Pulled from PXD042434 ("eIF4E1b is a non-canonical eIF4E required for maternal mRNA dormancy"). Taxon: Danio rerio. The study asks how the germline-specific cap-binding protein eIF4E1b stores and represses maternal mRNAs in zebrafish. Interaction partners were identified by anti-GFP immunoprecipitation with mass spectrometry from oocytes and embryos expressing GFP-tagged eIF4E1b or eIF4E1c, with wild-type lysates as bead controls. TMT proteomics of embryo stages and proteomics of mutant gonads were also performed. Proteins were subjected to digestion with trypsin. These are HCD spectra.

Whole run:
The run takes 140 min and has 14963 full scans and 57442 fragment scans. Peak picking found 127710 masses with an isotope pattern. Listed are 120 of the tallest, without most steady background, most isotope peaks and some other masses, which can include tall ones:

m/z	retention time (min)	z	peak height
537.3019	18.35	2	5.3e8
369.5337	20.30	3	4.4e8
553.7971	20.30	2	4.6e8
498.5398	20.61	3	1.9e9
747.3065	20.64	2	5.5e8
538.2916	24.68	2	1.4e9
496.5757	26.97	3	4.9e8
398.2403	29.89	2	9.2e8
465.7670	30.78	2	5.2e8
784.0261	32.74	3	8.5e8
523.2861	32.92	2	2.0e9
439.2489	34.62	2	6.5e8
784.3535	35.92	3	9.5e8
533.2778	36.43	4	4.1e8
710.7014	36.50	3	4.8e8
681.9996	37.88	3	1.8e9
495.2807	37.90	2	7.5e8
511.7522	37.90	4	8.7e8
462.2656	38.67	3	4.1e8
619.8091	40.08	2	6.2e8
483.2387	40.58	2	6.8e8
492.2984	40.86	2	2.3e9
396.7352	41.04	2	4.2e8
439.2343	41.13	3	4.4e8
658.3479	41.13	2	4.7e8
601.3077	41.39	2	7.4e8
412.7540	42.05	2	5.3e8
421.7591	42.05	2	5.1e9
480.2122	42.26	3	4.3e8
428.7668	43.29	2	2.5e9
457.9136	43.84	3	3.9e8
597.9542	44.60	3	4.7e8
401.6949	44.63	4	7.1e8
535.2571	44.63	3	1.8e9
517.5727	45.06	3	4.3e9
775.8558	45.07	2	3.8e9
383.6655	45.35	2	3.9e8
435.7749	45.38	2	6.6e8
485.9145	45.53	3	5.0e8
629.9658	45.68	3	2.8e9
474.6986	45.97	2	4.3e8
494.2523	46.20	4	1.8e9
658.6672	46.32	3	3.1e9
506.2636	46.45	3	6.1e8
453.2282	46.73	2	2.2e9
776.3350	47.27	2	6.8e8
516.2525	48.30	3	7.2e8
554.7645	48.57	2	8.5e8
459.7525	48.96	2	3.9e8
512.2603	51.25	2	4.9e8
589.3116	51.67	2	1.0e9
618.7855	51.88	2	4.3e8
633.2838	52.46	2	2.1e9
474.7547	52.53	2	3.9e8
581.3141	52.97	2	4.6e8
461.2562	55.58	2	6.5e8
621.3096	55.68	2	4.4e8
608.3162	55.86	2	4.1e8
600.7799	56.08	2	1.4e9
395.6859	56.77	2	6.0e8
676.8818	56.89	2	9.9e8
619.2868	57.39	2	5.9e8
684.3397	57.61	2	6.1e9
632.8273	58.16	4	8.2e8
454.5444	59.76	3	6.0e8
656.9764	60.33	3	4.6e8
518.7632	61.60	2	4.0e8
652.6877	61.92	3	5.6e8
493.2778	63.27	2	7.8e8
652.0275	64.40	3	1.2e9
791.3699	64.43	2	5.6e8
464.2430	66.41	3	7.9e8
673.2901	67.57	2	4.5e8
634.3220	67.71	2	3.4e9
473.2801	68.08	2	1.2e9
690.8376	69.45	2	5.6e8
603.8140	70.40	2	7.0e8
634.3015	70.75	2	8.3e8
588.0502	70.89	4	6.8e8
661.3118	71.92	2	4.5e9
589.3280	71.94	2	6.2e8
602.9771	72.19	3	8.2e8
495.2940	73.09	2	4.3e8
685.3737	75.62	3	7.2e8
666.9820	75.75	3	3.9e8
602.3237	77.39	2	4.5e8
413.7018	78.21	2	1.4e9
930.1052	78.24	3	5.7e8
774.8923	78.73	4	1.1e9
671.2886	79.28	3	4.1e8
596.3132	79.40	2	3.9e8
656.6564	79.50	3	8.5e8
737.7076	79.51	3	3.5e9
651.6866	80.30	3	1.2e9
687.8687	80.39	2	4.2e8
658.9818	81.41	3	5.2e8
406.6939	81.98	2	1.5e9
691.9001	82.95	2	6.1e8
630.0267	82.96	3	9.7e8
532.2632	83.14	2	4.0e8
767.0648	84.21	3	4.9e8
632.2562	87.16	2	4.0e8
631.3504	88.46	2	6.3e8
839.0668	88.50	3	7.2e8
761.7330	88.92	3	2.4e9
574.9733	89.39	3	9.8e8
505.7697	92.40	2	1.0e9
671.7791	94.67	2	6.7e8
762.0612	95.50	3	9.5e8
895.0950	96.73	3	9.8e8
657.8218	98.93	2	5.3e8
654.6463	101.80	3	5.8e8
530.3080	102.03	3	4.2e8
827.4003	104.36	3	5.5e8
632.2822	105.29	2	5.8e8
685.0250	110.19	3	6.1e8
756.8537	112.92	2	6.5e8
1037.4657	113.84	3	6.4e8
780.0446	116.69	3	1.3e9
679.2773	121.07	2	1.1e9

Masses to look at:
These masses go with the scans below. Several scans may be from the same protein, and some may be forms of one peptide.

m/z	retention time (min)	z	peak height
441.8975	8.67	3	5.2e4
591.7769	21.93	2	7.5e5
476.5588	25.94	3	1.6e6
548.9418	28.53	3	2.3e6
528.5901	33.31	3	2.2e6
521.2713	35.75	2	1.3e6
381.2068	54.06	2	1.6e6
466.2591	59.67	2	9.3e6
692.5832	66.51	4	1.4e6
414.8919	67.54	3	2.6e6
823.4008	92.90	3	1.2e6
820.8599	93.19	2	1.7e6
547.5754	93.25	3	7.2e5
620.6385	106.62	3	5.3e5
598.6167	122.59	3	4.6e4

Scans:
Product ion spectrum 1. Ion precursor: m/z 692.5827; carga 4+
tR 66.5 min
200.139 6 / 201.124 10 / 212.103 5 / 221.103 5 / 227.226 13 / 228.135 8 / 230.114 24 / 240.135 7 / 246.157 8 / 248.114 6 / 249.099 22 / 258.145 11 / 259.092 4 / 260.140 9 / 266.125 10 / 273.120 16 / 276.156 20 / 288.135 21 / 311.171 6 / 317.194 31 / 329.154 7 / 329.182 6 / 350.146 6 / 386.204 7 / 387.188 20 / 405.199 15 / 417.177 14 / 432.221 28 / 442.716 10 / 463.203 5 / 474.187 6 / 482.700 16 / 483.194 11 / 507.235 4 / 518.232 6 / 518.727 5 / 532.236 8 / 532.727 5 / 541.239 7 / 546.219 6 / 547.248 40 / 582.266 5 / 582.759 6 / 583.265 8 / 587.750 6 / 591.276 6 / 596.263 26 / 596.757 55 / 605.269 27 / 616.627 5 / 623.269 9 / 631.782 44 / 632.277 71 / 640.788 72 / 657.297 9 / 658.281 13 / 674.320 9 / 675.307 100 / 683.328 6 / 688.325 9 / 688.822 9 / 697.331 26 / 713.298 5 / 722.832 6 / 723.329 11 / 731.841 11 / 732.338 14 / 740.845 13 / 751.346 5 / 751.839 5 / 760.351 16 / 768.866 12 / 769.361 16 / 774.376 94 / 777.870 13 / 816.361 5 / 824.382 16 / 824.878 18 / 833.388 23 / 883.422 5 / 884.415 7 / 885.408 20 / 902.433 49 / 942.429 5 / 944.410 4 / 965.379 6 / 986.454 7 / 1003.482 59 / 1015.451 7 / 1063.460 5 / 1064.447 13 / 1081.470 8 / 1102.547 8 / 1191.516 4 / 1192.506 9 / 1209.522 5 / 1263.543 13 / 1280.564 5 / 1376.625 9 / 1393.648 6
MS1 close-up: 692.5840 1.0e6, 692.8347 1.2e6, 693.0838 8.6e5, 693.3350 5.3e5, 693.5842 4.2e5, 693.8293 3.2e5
Putative IDs: {"QHTAYEHDVQALSGQVTQVQDDAAR": "secure, 99%"}
From: Spectrin beta chain (sptbn2, A0AB32TRJ9)
Matched peaks:
  200.139 VQ-CO internal
  201.124 LS internal
  212.103 TQ-H2O internal
  228.135 VQ internal
  230.114 TQ internal
  240.135 LSG-H2O internal
  246.157 y2
  248.114 b2-H2O
  249.099 b2-NH3
  258.145 LSG internal
  266.125 b2
  273.120 SGQ internal
  311.171 QVT-H2O internal
  317.194 y3
  329.154 y6-H2O^2
  329.182 QVT internal
  350.146 b3-NH3
  386.204 LSGQ internal
  432.221 y4
  442.716 y8-H2O^2
  482.700 b8-H2O^2
  483.194 b8-NH3^2
  532.236 b9-H2O^2
  532.727 b9-NH3^2
  541.239 b9^2
  547.248 y5
  583.265 b5-H2O
  596.263 b10-H2O^2
  596.757 b10-NH3^2
  605.269 b10^2
  631.782 b11-H2O^2
  632.277 b11-NH3^2
  640.788 b11^2
  657.297 y6-H2O
  658.281 y6-NH3
  675.307 y6
  688.325 precursor-NH3^4
  688.822 b12-NH3^2
  697.331 b12^2
  731.841 b13-H2O^2
  732.338 b13-NH3^2
  740.845 b13^2
  760.351 b14-H2O^2
  769.361 b14^2
  774.376 y7
  824.382 b15-H2O^2
  824.878 b15-NH3^2
  833.388 b15^2
  885.408 y8-NH3
  902.433 y8
  965.379 b8-NH3
  986.454 y9-NH3
  1003.482 y9
  1063.460 b9-H2O
  1064.447 b9-NH3
  1081.470 b9
  1102.547 y10
  1191.516 b10-H2O
  1192.506 b10-NH3
  1209.522 b10
  1263.543 b11-NH3
  1280.564 b11
  1376.625 b12-NH3
  1393.648 b12

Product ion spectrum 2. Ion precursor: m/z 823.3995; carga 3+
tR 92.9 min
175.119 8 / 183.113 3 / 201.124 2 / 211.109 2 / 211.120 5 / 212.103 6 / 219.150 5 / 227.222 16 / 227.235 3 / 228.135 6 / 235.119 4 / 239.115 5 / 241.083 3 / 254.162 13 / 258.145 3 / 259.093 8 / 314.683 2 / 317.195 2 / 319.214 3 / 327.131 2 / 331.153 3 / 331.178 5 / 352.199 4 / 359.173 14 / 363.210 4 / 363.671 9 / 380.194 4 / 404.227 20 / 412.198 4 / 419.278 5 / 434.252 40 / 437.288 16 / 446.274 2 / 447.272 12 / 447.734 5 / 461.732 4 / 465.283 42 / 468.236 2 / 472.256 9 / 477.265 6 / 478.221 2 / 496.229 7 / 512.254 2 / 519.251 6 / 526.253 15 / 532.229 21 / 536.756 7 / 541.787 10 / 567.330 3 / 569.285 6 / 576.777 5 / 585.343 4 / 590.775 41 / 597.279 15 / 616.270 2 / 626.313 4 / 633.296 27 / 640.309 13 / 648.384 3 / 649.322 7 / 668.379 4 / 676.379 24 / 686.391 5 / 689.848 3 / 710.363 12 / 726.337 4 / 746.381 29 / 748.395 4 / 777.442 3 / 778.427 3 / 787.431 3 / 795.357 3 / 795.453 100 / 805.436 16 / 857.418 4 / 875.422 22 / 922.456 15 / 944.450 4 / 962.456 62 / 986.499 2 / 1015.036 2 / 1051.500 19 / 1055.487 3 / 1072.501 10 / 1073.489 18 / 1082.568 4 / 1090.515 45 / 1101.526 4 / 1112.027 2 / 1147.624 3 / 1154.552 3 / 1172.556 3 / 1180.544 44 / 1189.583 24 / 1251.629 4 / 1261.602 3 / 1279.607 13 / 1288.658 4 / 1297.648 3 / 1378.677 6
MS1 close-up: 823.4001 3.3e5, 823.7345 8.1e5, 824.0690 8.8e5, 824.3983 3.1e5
Putative IDs: {"RPPT(+79.97)PPPVEEVVQSEINDSAAR": "secure, 98%"}
From: Spectrin beta chain (sptbn2, A0AB32TRJ9)
Matched peaks:
  175.119 y1
  228.135 VQ internal
  241.083 EE-H2O internal
  254.162 b2
  259.093 EE internal
  314.683 b6-H3PO4^2
  317.195 y3
  363.210 b7-H3PO4^2
  363.671 b6^2
  404.227 y4
  412.198 b7^2
  434.252 b4-H3PO4
  461.732 b8^2
  477.265 b9-H3PO4^2
  519.251 y5
  526.253 b9^2
  532.229 b4
  536.756 y10-H2O^2
  541.787 b10-H3PO4^2
  590.775 b10^2
  616.270 y6-NH3
  633.296 y6
  640.309 b11^2
  649.322 PPPVEE internal
  689.848 b12^2
  726.337 b6
  746.381 y7
  748.395 b14-H3PO4^2
  857.418 y8-H2O
  875.422 y8
  922.456 b8
  944.450 y9-H2O
  962.456 y9
  1051.500 b9
  1072.501 y10-H2O
  1073.489 y10-NH3
  1082.568 b10-H3PO4
  1090.515 y10
  1112.027 b20^2
  1172.556 y11-NH3
  1180.544 b10
  1189.583 y11
  1261.602 b11-H2O
  1279.607 b11
  1288.658 y12
  1378.677 b12

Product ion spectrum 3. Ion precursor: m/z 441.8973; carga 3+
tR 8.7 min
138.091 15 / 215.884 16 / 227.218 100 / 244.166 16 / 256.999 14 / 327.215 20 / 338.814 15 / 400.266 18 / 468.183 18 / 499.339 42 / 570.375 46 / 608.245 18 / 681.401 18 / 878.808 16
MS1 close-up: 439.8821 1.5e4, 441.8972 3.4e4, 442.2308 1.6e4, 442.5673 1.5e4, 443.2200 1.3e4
Putative IDs: {"SNHEASQAVRPK": "probable, 90%"}
From: E3 ubiquitin-protein ligase ubr3 (ubr3, F1QJX5)
Matched peaks:
  244.166 y2
  327.215 AVR internal
  400.266 y3
  468.183 b4
  499.339 y4
  570.375 y5
  608.245 b6-H2O
  681.401 y6-NH3

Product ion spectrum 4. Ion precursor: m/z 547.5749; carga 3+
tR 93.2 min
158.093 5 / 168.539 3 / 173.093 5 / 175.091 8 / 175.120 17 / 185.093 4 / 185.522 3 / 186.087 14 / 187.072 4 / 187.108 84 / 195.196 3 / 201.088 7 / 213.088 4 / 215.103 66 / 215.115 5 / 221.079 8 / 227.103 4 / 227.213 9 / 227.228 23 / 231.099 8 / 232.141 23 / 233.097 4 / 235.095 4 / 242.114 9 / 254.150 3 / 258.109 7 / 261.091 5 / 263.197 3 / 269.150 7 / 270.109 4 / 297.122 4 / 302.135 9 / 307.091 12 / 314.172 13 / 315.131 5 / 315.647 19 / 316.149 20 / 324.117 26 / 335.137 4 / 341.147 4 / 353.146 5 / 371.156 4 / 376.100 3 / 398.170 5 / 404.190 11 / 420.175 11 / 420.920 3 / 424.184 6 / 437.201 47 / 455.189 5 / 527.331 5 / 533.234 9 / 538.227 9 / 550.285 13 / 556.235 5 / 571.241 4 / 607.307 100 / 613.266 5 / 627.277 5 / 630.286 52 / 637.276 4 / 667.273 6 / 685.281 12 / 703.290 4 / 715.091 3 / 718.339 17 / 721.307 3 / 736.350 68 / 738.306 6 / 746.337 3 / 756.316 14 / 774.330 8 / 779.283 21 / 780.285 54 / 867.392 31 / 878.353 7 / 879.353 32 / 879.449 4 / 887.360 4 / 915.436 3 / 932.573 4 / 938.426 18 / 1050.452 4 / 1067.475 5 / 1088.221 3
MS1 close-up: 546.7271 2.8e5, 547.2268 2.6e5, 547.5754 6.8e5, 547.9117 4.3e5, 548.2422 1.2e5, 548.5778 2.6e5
Putative IDs: {"GGAEGTTEAMEGILC[+45.9877]R": "probable, 90%"}
From: Spectrin beta chain (sptbn2, A0AB32TRJ9)
Matched peaks:
  158.093 a3
  173.093 AE-CO internal
  175.120 y1
  186.087 b3
  187.072 EG internal
  201.088 AE internal
  213.088 TE-H2O internal
  231.099 TE internal
  233.097 ME-CO internal
  258.109 GAE internal
  261.091 ME internal
  297.122 b4-H2O
  302.135 TEA internal
  307.091 y2-NH3
  315.131 b4
  324.117 y2
  420.175 y3-NH3
  437.201 y3
  455.189 b6-H2O
  550.285 y4
  556.235 b7-H2O
  607.307 y5
  685.281 b8-H2O
  703.290 b8
  718.339 y6-H2O
  736.350 y6
  746.337 a9
  756.316 b9-H2O
  774.330 b9
  867.392 y7
  887.360 b10-H2O
  938.426 y8
  1050.452 y9-NH3
  1067.475 y9

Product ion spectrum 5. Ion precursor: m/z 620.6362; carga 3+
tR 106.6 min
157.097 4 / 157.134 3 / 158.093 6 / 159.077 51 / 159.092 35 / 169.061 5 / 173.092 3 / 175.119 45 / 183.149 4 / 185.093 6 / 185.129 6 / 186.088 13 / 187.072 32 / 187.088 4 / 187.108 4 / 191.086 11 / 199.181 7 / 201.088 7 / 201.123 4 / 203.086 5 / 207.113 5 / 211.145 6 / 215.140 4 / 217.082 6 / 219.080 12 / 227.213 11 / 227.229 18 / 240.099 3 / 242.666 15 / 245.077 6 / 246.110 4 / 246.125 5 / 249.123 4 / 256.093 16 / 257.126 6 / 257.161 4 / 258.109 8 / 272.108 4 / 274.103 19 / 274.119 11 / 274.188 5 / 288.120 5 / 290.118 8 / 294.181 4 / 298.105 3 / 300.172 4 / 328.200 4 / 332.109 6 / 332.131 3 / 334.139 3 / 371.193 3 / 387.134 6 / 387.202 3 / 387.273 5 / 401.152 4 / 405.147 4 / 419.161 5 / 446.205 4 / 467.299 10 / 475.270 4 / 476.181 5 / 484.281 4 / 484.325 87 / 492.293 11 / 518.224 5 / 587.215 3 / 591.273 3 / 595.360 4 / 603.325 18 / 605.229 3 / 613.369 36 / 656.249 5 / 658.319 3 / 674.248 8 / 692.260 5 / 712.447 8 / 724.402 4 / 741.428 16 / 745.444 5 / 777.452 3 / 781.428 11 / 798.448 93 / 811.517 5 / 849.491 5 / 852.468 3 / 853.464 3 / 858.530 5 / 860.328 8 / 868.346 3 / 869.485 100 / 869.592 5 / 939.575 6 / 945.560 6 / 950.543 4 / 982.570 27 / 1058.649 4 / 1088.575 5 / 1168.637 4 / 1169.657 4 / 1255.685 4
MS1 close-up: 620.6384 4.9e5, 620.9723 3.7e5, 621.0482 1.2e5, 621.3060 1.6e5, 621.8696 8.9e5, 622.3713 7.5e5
Putative IDs: {"DASMAESWLAGQEPLVR": "secure, 99%"}
From: Spectrin beta chain (sptbn2, A0AB32TRJ9)
Matched peaks:
  157.134 LA-CO internal
  158.093 y1-NH3
  159.077 a2
  159.092 imm W
  169.061 b2-H2O
  173.092 AE-CO internal
  175.119 y1
  183.149 PL-CO internal
  185.129 LA internal
  186.088 GQ internal
  187.072 b2
  191.086 SM-CO internal
  201.088 AE internal
  203.086 MA internal
  211.145 PL internal
  217.082 ES internal
  219.080 SM internal
  240.099 QE-H2O internal
  242.666 y4^2
  246.110 a3
  246.125 SW-CO internal
  256.093 b3-H2O
  257.126 AGQ internal
  257.161 y2-NH3
  258.109 QE internal
  272.108 ASM-H2O internal
  274.103 b3
  274.119 SW internal
  274.188 y2
  288.120 AES internal
  290.118 ASM internal
  300.172 WL internal
  332.131 MAE internal
  387.134 b4-H2O
  387.202 SWL internal
  387.273 y3
  405.147 b4
  419.161 SMAE internal
  467.299 y4-NH3
  476.181 b5
  484.325 y4
  587.215 b6-H2O
  595.360 y5-H2O
  605.229 b6
  613.369 y5
  674.248 b7-H2O
  692.260 b7
  724.402 y6-NH3
  741.428 y6
  781.428 y7-NH3
  798.448 y7
  852.468 y8-NH3
  853.464 y8-NH3 13C
  860.328 b8-H2O
  869.485 y8
  982.570 y9
  1255.685 y11

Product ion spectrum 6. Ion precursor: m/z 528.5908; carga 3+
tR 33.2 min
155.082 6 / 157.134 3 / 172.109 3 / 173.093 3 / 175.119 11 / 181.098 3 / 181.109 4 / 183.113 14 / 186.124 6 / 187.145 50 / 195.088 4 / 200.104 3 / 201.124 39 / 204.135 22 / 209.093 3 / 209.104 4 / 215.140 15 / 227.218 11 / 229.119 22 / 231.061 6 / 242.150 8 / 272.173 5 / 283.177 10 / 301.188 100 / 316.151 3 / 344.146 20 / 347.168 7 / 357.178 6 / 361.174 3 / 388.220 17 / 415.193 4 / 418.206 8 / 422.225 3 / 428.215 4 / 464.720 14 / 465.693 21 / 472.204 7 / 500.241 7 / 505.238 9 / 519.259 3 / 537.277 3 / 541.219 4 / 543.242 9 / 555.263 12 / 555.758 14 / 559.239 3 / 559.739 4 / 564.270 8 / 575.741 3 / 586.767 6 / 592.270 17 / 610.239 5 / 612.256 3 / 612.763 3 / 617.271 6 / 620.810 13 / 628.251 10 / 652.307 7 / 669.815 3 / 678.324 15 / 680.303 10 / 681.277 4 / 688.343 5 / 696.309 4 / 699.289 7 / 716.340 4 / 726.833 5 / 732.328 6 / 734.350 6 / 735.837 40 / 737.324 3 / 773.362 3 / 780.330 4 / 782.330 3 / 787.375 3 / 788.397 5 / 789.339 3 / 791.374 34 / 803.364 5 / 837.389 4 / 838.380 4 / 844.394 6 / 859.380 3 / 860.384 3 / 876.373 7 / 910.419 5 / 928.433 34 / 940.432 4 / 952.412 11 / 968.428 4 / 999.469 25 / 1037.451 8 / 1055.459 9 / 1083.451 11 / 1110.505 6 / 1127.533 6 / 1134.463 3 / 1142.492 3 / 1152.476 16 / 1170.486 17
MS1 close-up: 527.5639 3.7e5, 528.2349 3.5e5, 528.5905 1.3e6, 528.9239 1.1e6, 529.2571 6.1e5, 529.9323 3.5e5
Putative IDs: {"IDDIQAHGTNMSPGK": "secure, 99%"}
From: Spectrin beta chain (sptbn2, A0AB32TRJ9)
Matched peaks:
  155.082 PG internal
  172.109 QA-CO internal
  181.109 AH-CO internal
  186.124 y2-H2O
  195.088 HG internal
  200.104 QA internal
  201.124 a2
  204.135 y2
  209.104 AH internal
  229.119 b2
  231.061 DD internal
  242.150 IQ internal
  283.177 y3-H2O
  301.188 y3
  316.151 a3
  344.146 b3
  357.178 DIQ internal
  388.220 y4
  428.215 DIQA internal
  464.720 y9^2
  472.204 DDIQ internal
  500.241 y10^2
  519.259 y5
  555.263 y11-H2O^2
  555.758 y11-NH3^2
  564.270 y11^2
  620.810 y12^2
  669.815 y13-NH3^2
  678.324 y13^2
  716.340 y7-H2O
  726.833 y14-H2O^2
  734.350 y7
  735.837 y14^2
  773.362 y8-H2O
  791.374 y8
  910.419 y9-H2O
  928.433 y9
  999.469 y10
  1110.505 y11-NH3
  1127.533 y11

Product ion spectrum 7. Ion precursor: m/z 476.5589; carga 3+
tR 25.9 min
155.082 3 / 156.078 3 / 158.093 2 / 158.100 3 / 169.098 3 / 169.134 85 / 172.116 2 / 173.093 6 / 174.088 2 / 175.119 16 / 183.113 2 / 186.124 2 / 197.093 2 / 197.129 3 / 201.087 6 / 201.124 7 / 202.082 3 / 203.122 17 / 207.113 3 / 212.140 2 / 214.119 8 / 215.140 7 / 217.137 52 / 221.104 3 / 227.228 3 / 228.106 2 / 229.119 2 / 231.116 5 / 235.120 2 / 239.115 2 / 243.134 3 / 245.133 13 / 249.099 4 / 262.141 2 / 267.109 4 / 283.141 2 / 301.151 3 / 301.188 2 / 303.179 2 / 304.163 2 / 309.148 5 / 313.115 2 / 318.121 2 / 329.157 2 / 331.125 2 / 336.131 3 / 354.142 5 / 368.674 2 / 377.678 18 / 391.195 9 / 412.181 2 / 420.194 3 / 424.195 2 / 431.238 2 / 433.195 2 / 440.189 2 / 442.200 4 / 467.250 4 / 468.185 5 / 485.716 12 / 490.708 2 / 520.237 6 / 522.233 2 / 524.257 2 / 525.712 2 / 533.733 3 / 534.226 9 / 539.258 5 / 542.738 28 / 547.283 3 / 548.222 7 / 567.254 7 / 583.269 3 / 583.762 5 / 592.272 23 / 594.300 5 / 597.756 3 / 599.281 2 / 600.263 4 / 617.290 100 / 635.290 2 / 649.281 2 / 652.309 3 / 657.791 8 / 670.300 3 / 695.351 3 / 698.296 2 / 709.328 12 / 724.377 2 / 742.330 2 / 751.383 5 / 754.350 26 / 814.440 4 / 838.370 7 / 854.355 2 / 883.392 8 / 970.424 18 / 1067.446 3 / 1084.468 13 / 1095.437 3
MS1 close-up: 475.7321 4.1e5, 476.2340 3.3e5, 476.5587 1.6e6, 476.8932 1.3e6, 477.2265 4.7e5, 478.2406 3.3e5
Putative IDs: {"LMVNSEHPESER": "secure, 99%"}
From: Spectrin beta chain (sptbn2, A0AB32TRJ9)
Matched peaks:
  158.093 y1-NH3
  174.088 NS-CO internal
  175.119 y1
  186.124 VN-CO internal
  202.082 NS internal
  203.122 MV-CO internal
  214.119 VN internal
  217.137 a2
  231.116 MV internal
  235.120 HP internal
  239.115 EH-CO internal
  245.133 b2
  249.099 EH-H2O internal
  267.109 EH internal
  283.141 VNS-H2O internal
  301.151 VNS internal
  304.163 y2
  309.148 y5^2
  313.115 NSE-H2O internal
  331.125 NSE internal
  336.131 SEH-H2O internal
  354.142 SEH internal
  368.674 y6-H2O^2
  377.678 y6^2
  391.195 y3
  433.195 y7-H2O^2
  442.200 y7^2
  468.185 NSEH internal
  485.716 y8^2
  520.237 y4
  533.733 y9-H2O^2
  534.226 y9-NH3^2
  542.738 y9^2
  583.269 y10-H2O^2
  583.762 y10-NH3^2
  592.272 y10^2
  599.281 y5-H2O
  600.263 y5-NH3
  617.290 y5
  649.281 y11-NH3^2
  657.791 y11^2
  754.350 y6
  883.392 y7
  970.424 y8
  1067.446 y9-NH3
  1084.468 y9

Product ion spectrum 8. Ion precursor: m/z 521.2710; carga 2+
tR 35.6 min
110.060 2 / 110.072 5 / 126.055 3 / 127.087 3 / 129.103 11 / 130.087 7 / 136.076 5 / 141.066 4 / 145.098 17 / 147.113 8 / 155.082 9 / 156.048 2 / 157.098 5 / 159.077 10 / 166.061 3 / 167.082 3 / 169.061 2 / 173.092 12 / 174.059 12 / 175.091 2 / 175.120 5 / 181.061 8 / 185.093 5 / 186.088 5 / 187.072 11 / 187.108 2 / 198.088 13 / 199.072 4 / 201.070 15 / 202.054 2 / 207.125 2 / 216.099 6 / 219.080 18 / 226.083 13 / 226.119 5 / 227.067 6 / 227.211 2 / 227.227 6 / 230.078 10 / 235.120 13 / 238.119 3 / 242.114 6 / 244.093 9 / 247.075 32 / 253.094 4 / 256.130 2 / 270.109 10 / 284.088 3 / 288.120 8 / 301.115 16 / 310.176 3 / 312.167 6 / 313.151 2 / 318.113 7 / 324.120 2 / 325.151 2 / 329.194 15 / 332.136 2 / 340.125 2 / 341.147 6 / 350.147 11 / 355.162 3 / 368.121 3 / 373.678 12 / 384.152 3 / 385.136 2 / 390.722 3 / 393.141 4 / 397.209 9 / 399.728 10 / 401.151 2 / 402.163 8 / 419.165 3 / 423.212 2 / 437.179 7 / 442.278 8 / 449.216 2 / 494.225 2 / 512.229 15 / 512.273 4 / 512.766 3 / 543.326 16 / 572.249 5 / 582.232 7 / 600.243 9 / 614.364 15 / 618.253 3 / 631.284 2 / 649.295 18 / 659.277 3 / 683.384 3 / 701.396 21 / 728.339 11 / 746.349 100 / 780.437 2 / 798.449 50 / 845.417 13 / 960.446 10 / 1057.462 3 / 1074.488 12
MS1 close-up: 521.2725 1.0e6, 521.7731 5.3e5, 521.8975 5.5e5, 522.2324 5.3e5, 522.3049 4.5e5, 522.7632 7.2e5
Putative IDs: {"QDPSATLPGR": "secure, 99%"}
From: Spectrin beta chain (sptbn2, A0AB32TRJ9)
Matched peaks:
  175.120 y1
  216.099 a2
  226.083 b2-H2O
  227.067 b2-NH3
  238.119 PSA-H2O internal
  244.093 b2
  256.130 PSA internal
  312.167 y3-NH3
  313.151 a3
  324.120 b3-NH3
  329.194 y3
  341.147 b3
  390.722 y8-H2O^2
  399.728 y8^2
  442.278 y4
  543.326 y5
  614.364 y6
  683.384 y7-H2O
  701.396 y7
  780.437 y8-H2O
  798.449 y8
Probably mixed in: MDATANDVPHDSYK (3+), giving y1 147.113, b2 247.075, y2 310.176, b3 318.113, y3 397.209, y5 649.295, y6 746.349, y7 845.417, y8 960.446, y9 1074.488

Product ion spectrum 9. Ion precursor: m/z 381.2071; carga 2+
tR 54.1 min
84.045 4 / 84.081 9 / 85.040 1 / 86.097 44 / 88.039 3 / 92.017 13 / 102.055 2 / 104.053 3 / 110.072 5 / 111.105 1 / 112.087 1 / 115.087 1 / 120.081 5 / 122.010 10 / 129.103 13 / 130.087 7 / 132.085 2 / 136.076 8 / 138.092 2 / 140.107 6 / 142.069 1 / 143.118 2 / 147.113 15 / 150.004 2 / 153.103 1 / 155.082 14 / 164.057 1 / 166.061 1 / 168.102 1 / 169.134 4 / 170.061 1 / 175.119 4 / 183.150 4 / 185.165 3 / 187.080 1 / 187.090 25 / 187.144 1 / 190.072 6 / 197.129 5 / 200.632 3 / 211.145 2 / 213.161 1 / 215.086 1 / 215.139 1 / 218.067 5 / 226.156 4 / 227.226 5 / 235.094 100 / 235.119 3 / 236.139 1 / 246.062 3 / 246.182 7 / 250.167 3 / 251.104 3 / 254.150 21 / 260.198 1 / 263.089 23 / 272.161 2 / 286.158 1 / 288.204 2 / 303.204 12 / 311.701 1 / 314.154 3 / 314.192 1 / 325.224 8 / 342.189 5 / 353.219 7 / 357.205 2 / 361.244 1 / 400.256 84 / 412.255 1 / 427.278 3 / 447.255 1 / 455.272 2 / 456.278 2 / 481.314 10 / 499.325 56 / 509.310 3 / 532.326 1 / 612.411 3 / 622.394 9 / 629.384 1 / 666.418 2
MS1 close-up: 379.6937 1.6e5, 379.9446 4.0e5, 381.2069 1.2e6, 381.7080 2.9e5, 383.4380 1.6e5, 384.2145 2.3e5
Putative IDs: {"C[+45.9877]IVPGVK": "probable, 90%"}
From: palmitoyl-CoA hydrolase (ppt2a.2, A0A8M1QHV2)
Matched peaks:
  84.081 imm K-NH3
  86.097 imm L/I
  122.010 a1
  129.103 y1-H2O
  130.087 y1-NH3
  147.113 y1
  155.082 PG internal
  169.134 VP-CO internal
  185.165 IV-CO internal
  197.129 VP internal
  200.632 y4^2
  213.161 IV internal
  235.094 a2
  246.182 y2
  250.167 y5^2
  254.150 VPG internal
  263.089 b2
  303.204 y3
  353.219 VPGV internal
  400.256 y4
  499.325 y5
  612.411 y6

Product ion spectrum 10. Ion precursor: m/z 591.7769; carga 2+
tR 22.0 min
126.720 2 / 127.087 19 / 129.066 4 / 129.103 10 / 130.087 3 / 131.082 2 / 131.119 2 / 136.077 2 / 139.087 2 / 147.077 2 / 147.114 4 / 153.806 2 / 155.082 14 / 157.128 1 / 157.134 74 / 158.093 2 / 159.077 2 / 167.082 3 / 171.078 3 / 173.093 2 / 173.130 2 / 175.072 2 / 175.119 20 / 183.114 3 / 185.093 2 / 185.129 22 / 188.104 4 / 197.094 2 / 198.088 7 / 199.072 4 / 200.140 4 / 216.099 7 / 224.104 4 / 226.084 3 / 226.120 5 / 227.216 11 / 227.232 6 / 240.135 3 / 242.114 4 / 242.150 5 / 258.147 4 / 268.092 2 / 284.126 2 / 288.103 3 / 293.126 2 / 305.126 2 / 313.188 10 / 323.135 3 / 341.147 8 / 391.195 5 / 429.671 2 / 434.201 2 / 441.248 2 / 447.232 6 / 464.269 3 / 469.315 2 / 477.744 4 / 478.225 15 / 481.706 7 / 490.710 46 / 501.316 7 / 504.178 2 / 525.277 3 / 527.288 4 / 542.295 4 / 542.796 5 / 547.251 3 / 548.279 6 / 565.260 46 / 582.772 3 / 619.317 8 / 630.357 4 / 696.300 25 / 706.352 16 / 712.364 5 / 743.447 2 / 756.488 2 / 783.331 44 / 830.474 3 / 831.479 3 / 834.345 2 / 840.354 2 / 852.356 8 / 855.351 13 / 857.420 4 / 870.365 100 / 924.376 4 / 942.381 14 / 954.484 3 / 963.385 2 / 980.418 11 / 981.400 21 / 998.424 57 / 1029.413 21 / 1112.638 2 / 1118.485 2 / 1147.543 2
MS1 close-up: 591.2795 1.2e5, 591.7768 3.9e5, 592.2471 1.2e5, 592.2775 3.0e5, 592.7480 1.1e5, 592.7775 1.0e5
Putative IDs: {"AIQSSMSSSER": "secure, 99%"}
From: Spectrin beta chain (sptbn2, A0AB32TRJ9)
Matched peaks:
  147.077 SS-CO internal
  157.134 a2
  158.093 y1-NH3
  175.072 SS internal
  175.119 y1
  185.129 b2
  188.104 QS-CO internal
  198.088 QS-H2O internal
  216.099 QS internal
  242.150 IQ internal
  313.188 b3
  391.195 y3
  478.225 y4
  490.710 y9-H2O^2
  547.251 y5-H2O
  565.260 y5
  582.772 precursor-H2O^2
  696.300 y6
  783.331 y7
  852.356 y8-H2O
  870.365 y8
  980.418 y9-H2O
  981.400 y9-NH3
  998.424 y9

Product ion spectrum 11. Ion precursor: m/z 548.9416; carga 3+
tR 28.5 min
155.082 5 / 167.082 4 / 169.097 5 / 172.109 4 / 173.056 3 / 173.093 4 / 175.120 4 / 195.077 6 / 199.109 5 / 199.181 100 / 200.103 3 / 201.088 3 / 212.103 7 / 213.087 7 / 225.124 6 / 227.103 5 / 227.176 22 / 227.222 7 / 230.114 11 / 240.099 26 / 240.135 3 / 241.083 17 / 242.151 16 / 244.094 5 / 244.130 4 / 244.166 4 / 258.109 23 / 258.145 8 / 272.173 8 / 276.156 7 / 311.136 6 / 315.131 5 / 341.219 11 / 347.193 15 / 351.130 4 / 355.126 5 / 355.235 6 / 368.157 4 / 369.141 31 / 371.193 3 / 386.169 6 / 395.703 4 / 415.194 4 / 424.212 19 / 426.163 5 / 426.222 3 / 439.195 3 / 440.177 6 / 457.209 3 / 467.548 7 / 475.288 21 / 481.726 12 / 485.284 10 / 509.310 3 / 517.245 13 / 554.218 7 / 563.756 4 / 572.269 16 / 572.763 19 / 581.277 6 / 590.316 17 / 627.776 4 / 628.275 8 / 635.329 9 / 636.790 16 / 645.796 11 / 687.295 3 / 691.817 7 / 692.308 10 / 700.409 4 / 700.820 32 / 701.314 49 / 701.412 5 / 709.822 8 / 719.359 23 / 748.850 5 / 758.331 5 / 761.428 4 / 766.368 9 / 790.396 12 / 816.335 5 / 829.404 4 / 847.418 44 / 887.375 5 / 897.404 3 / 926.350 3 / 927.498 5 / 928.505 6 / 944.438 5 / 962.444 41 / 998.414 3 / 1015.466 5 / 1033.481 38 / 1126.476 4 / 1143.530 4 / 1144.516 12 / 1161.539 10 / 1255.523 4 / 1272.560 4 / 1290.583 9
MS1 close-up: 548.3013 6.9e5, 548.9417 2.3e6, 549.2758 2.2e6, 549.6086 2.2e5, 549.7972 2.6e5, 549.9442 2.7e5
Putative IDs: {"LLQEQADGAEDKAEK": "secure, 99%"}
From: Tropomyosin alpha-1 chain isoform X13 (tpm1, A0A8M3AZU4)
Matched peaks:
  172.109 QA-CO internal
  173.056 DG internal
  173.093 AE-CO internal
  199.181 a2
  200.103 QA internal
  201.088 AE internal
  227.176 b2
  230.114 QE-CO internal
  240.099 QE-H2O internal
  242.151 LQ internal
  244.094 ADG internal
  244.130 DK internal
  258.109 QE internal
  258.145 y2-H2O
  276.156 y2
  315.131 QAD internal
  347.193 y3
  355.235 b3
  368.157 QEQ-H2O internal
  371.193 LQE internal
  386.169 QEQ internal
  395.703 y7^2
  424.212 y8^2
  475.288 y4
  481.726 y9^2
  517.245 y10^2
  572.269 y11-H2O^2
  572.763 y11-NH3^2
  581.277 y11^2
  590.316 y5
  636.790 y12-H2O^2
  645.796 y12^2
  700.820 y13-H2O^2
  701.314 y13-NH3^2
  709.822 y13^2
  719.359 y6
  766.368 y14^2
  790.396 y7
  829.404 y8-H2O
  847.418 y8
  944.438 y9-H2O
  962.444 y9
  1015.466 y10-H2O
  1033.481 y10
  1143.530 y11-H2O
  1144.516 y11-NH3
  1161.539 y11
  1290.583 y12

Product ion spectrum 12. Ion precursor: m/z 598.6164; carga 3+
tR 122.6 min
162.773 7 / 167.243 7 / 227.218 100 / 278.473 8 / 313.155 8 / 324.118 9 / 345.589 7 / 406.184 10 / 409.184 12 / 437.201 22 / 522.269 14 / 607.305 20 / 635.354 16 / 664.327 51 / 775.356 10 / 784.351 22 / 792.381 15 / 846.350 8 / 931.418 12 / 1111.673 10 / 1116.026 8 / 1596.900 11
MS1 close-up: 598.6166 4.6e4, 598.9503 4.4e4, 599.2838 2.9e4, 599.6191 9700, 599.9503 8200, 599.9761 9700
Putative IDs: {"DGVHLIC[+45.9877]FAQGGLIC[+45.9877]R": "probable, 90%"}
From: palmitoyl-CoA hydrolase (ppt2a.2, A0A8M1QHV2)
Matched peaks:
  324.118 y2
  409.184 b4
  437.201 y3
  522.269 b5
  607.305 y5
  635.354 b6
  664.327 y6
  775.356 y7-NH3
  784.351 b7
  792.381 y7
  931.418 b8

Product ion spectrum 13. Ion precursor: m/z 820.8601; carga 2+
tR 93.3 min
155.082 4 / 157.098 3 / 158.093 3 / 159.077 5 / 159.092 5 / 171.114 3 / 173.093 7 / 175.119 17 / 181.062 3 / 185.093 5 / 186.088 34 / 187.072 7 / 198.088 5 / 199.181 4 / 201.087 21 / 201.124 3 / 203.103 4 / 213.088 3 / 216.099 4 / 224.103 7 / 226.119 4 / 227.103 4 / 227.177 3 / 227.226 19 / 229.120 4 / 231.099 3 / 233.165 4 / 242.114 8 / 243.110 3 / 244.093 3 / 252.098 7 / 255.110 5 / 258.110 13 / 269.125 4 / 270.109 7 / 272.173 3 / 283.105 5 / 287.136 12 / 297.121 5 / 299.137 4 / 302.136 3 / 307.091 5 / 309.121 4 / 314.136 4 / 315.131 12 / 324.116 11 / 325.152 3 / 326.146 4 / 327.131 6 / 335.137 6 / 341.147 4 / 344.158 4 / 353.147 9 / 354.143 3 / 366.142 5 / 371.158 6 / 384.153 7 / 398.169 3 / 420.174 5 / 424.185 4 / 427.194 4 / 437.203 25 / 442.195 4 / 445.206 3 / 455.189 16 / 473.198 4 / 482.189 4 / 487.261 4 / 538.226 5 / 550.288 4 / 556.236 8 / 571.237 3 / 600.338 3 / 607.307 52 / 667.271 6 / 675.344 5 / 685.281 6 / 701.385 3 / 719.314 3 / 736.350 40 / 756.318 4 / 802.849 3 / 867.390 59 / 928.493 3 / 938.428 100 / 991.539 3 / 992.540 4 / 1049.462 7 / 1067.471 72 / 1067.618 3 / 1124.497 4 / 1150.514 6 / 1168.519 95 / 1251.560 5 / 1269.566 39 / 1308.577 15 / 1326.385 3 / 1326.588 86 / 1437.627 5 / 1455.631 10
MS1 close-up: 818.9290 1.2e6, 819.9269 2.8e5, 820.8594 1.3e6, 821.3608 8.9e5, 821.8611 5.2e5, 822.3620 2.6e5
Same neutral mass as scan 4, in a different charge state and at about the same time. The peaks in common include that scan's y2, y3, y4, y5, y6, y7, y8 and y9.
Putative IDs: {"GGAEGTTEAMEGILC[+45.9877]R": "probable, 90%"}
From: Spectrin beta chain (sptbn2, A0AB32TRJ9)
Matched peaks:
  158.093 a3
  159.077 GT internal
  171.114 GI internal
  173.093 AE-CO internal
  175.119 y1
  185.093 TT-H2O internal
  186.088 b3
  187.072 EG internal
  199.181 IL-CO internal
  201.087 AE internal
  203.103 TT internal
  213.088 TE-H2O internal
  227.177 IL internal
  231.099 TE internal
  258.110 GAE internal
  287.136 a4
  297.121 b4-H2O
  302.136 TEA internal
  307.091 y2-NH3
  315.131 b4
  324.116 y2
  354.143 b5-H2O
  420.174 y3-NH3
  437.203 y3
  445.206 a6
  455.189 b6-H2O
  473.198 b6
  550.288 y4
  556.236 b7-H2O
  607.307 y5
  685.281 b8-H2O
  736.350 y6
  756.318 b9-H2O
  867.390 y7
  938.428 y8
  1049.462 y9-H2O
  1067.471 y9
  1150.514 y10-H2O
  1168.519 y10
  1251.560 y11-H2O
  1269.566 y11
  1308.577 y12-H2O
  1326.588 y12
  1437.627 y13-H2O
  1455.631 y13

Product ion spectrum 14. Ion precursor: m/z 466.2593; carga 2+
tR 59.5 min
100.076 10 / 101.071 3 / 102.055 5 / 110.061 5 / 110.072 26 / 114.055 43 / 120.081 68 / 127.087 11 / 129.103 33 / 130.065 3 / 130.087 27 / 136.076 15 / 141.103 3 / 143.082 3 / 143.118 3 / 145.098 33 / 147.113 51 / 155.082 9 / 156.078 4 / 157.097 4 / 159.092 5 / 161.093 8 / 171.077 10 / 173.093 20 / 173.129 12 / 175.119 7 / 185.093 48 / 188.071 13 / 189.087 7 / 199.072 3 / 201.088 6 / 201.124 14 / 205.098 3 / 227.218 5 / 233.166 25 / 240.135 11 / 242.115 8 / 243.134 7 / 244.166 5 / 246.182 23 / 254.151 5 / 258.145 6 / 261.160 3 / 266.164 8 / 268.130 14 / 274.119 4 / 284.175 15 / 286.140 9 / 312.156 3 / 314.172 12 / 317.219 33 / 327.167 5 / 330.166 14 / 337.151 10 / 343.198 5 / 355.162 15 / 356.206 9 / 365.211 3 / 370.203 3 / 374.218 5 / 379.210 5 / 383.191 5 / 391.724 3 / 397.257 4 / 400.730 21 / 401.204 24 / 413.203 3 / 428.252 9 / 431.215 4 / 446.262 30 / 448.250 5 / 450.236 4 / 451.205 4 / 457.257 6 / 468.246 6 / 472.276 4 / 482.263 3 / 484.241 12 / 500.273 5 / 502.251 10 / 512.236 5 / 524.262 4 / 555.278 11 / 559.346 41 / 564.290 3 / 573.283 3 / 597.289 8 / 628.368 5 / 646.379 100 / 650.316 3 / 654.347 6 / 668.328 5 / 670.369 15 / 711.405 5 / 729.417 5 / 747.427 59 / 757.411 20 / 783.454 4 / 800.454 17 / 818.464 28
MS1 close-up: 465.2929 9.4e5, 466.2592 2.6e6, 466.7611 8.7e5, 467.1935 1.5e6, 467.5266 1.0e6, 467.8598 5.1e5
Putative IDs: {"(+42.01)-AATSLEAVK": "secure, 99%"}
From: Tropomyosin alpha-1 chain isoform X13 (tpm1, A0A8M3AZU4)
Matched peaks:
  102.055 imm E
  114.055 b1
  129.103 y1-H2O
  130.087 y1-NH3
  145.098 AT-CO internal
  147.113 y1
  155.082 AT-H2O internal
  157.097 a2
  161.093 TS-CO internal
  171.077 TS-H2O internal
  173.093 AT internal
  173.129 SL-CO internal
  185.093 b2
  189.087 TS internal
  201.088 EA internal
  201.124 SL internal
  243.134 LE internal
  246.182 y2
  258.145 a3
  268.130 b3-H2O
  286.140 b3
  312.156 SLE-H2O internal
  314.172 LEA internal
  317.219 y3
  330.166 SLE internal
  355.162 b4-H2O
  365.211 y7-H2O^2
  374.218 y7^2
  400.730 y8-H2O^2
  401.204 SLEA internal
  428.252 y4-H2O
  431.215 TSLE internal
  446.262 y4
  457.257 precursor-H2O^2
  468.246 b5-H2O
  559.346 y5
  597.289 b6-H2O
  628.368 y6-H2O
  646.379 y6
  668.328 b7-H2O
  729.417 y7-H2O
  747.427 y7
  800.454 y8-H2O
  818.464 y8

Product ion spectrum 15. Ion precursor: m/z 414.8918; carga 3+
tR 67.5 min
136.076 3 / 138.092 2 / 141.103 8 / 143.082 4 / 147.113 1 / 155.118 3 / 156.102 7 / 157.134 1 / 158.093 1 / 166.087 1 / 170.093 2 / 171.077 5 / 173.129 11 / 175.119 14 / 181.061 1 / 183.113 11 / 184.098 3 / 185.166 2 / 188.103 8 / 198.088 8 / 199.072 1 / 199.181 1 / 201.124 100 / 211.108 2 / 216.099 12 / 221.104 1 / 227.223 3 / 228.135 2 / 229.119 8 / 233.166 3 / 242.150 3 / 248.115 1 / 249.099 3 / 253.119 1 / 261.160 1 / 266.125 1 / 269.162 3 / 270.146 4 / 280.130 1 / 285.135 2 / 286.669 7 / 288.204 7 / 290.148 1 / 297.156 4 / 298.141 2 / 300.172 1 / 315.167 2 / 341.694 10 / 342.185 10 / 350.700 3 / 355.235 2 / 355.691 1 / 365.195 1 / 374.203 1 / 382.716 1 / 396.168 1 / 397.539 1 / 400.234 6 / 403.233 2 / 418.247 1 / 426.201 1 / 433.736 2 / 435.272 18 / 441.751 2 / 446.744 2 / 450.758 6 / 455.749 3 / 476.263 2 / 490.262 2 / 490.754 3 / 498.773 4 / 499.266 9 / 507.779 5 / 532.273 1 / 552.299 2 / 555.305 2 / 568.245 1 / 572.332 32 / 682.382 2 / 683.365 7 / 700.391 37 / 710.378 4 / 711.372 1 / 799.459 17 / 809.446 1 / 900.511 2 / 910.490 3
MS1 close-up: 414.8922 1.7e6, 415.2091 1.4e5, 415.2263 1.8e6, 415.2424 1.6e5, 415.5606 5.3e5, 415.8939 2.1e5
Putative IDs: {"DLNTVQHFLR": "secure, 99%"}
From: Spectrin beta chain (sptbn2, A0AB32TRJ9)
Matched peaks:
  158.093 y1-NH3
  175.119 y1
  188.103 NT-CO internal
  198.088 NT-H2O internal
  201.124 a2
  211.108 b2-H2O
  216.099 NT internal
  228.135 LN internal
  229.119 b2
  233.166 FL-CO internal
  261.160 FL internal
  266.125 QH internal
  285.135 HF internal
  286.669 y4^2
  288.204 y2
  315.167 a3
  342.185 y5-NH3^2
  350.700 y5^2
  365.195 VQH internal
  400.234 y6^2
  418.247 y3-NH3
  426.201 b4-H2O
  435.272 y3
  441.751 y7-H2O^2
  450.758 y7^2
  498.773 y8-H2O^2
  499.266 y8-NH3^2
  507.779 y8^2
  555.305 y4-NH3
  572.332 y4
  683.365 y5-NH3
  700.391 y5
  799.459 y6
  900.511 y7

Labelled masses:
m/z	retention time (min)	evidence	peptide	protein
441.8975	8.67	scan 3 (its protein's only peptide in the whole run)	SNHEASQAVRPK	ubr3 (rests on one peptide)
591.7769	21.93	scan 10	AIQSSMSSSER	sptbn2
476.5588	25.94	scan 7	LMVNSEHPESER	sptbn2
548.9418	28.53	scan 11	LLQEQADGAEDKAEK	tpm1
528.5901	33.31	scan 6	IDDIQAHGTNMSPGK	sptbn2
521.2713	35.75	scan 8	QDPSATLPGR	sptbn2
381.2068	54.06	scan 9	C[+45.9877]IVPGVK	ppt2a.2
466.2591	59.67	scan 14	(+42.01)-AATSLEAVK	tpm1
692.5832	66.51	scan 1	QHTAYEHDVQALSGQVTQVQDDAAR	sptbn2
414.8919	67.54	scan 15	DLNTVQHFLR	sptbn2
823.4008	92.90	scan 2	RPPT(+79.97)PPPVEEVVQSEINDSAAR	sptbn2
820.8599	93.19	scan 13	GGAEGTTEAMEGILC[+45.9877]R	sptbn2
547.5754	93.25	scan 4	GGAEGTTEAMEGILC[+45.9877]R	sptbn2
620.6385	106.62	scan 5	DASMAESWLAGQEPLVR	sptbn2
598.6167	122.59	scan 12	DGVHLIC[+45.9877]FAQGGLIC[+45.9877]R	ppt2a.2

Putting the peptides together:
- Scans 1, 2, 4, 5, 6, 7, 8, 10, 13 and 15: 9 peptides of Spectrin beta chain (sptbn2, A0AB32TRJ9). These scans cover residues 1544-1558, 1664-1675, 1843-1877, 2033-2049, 2107-2128, 2218-2243 and 2338-2348 of its 2398 residues.
- Scans 9 and 12: 2 peptides of palmitoyl-CoA hydrolase (ppt2a.2, A0A8M1QHV2). These scans cover residues 121-136 and 294-300 of its 320 residues.
- Scans 11 and 14: 2 peptides of Tropomyosin alpha-1 chain isoform X13 (tpm1, A0A8M3AZU4). These scans cover residues 2-10 and 15-29 of its 247 residues.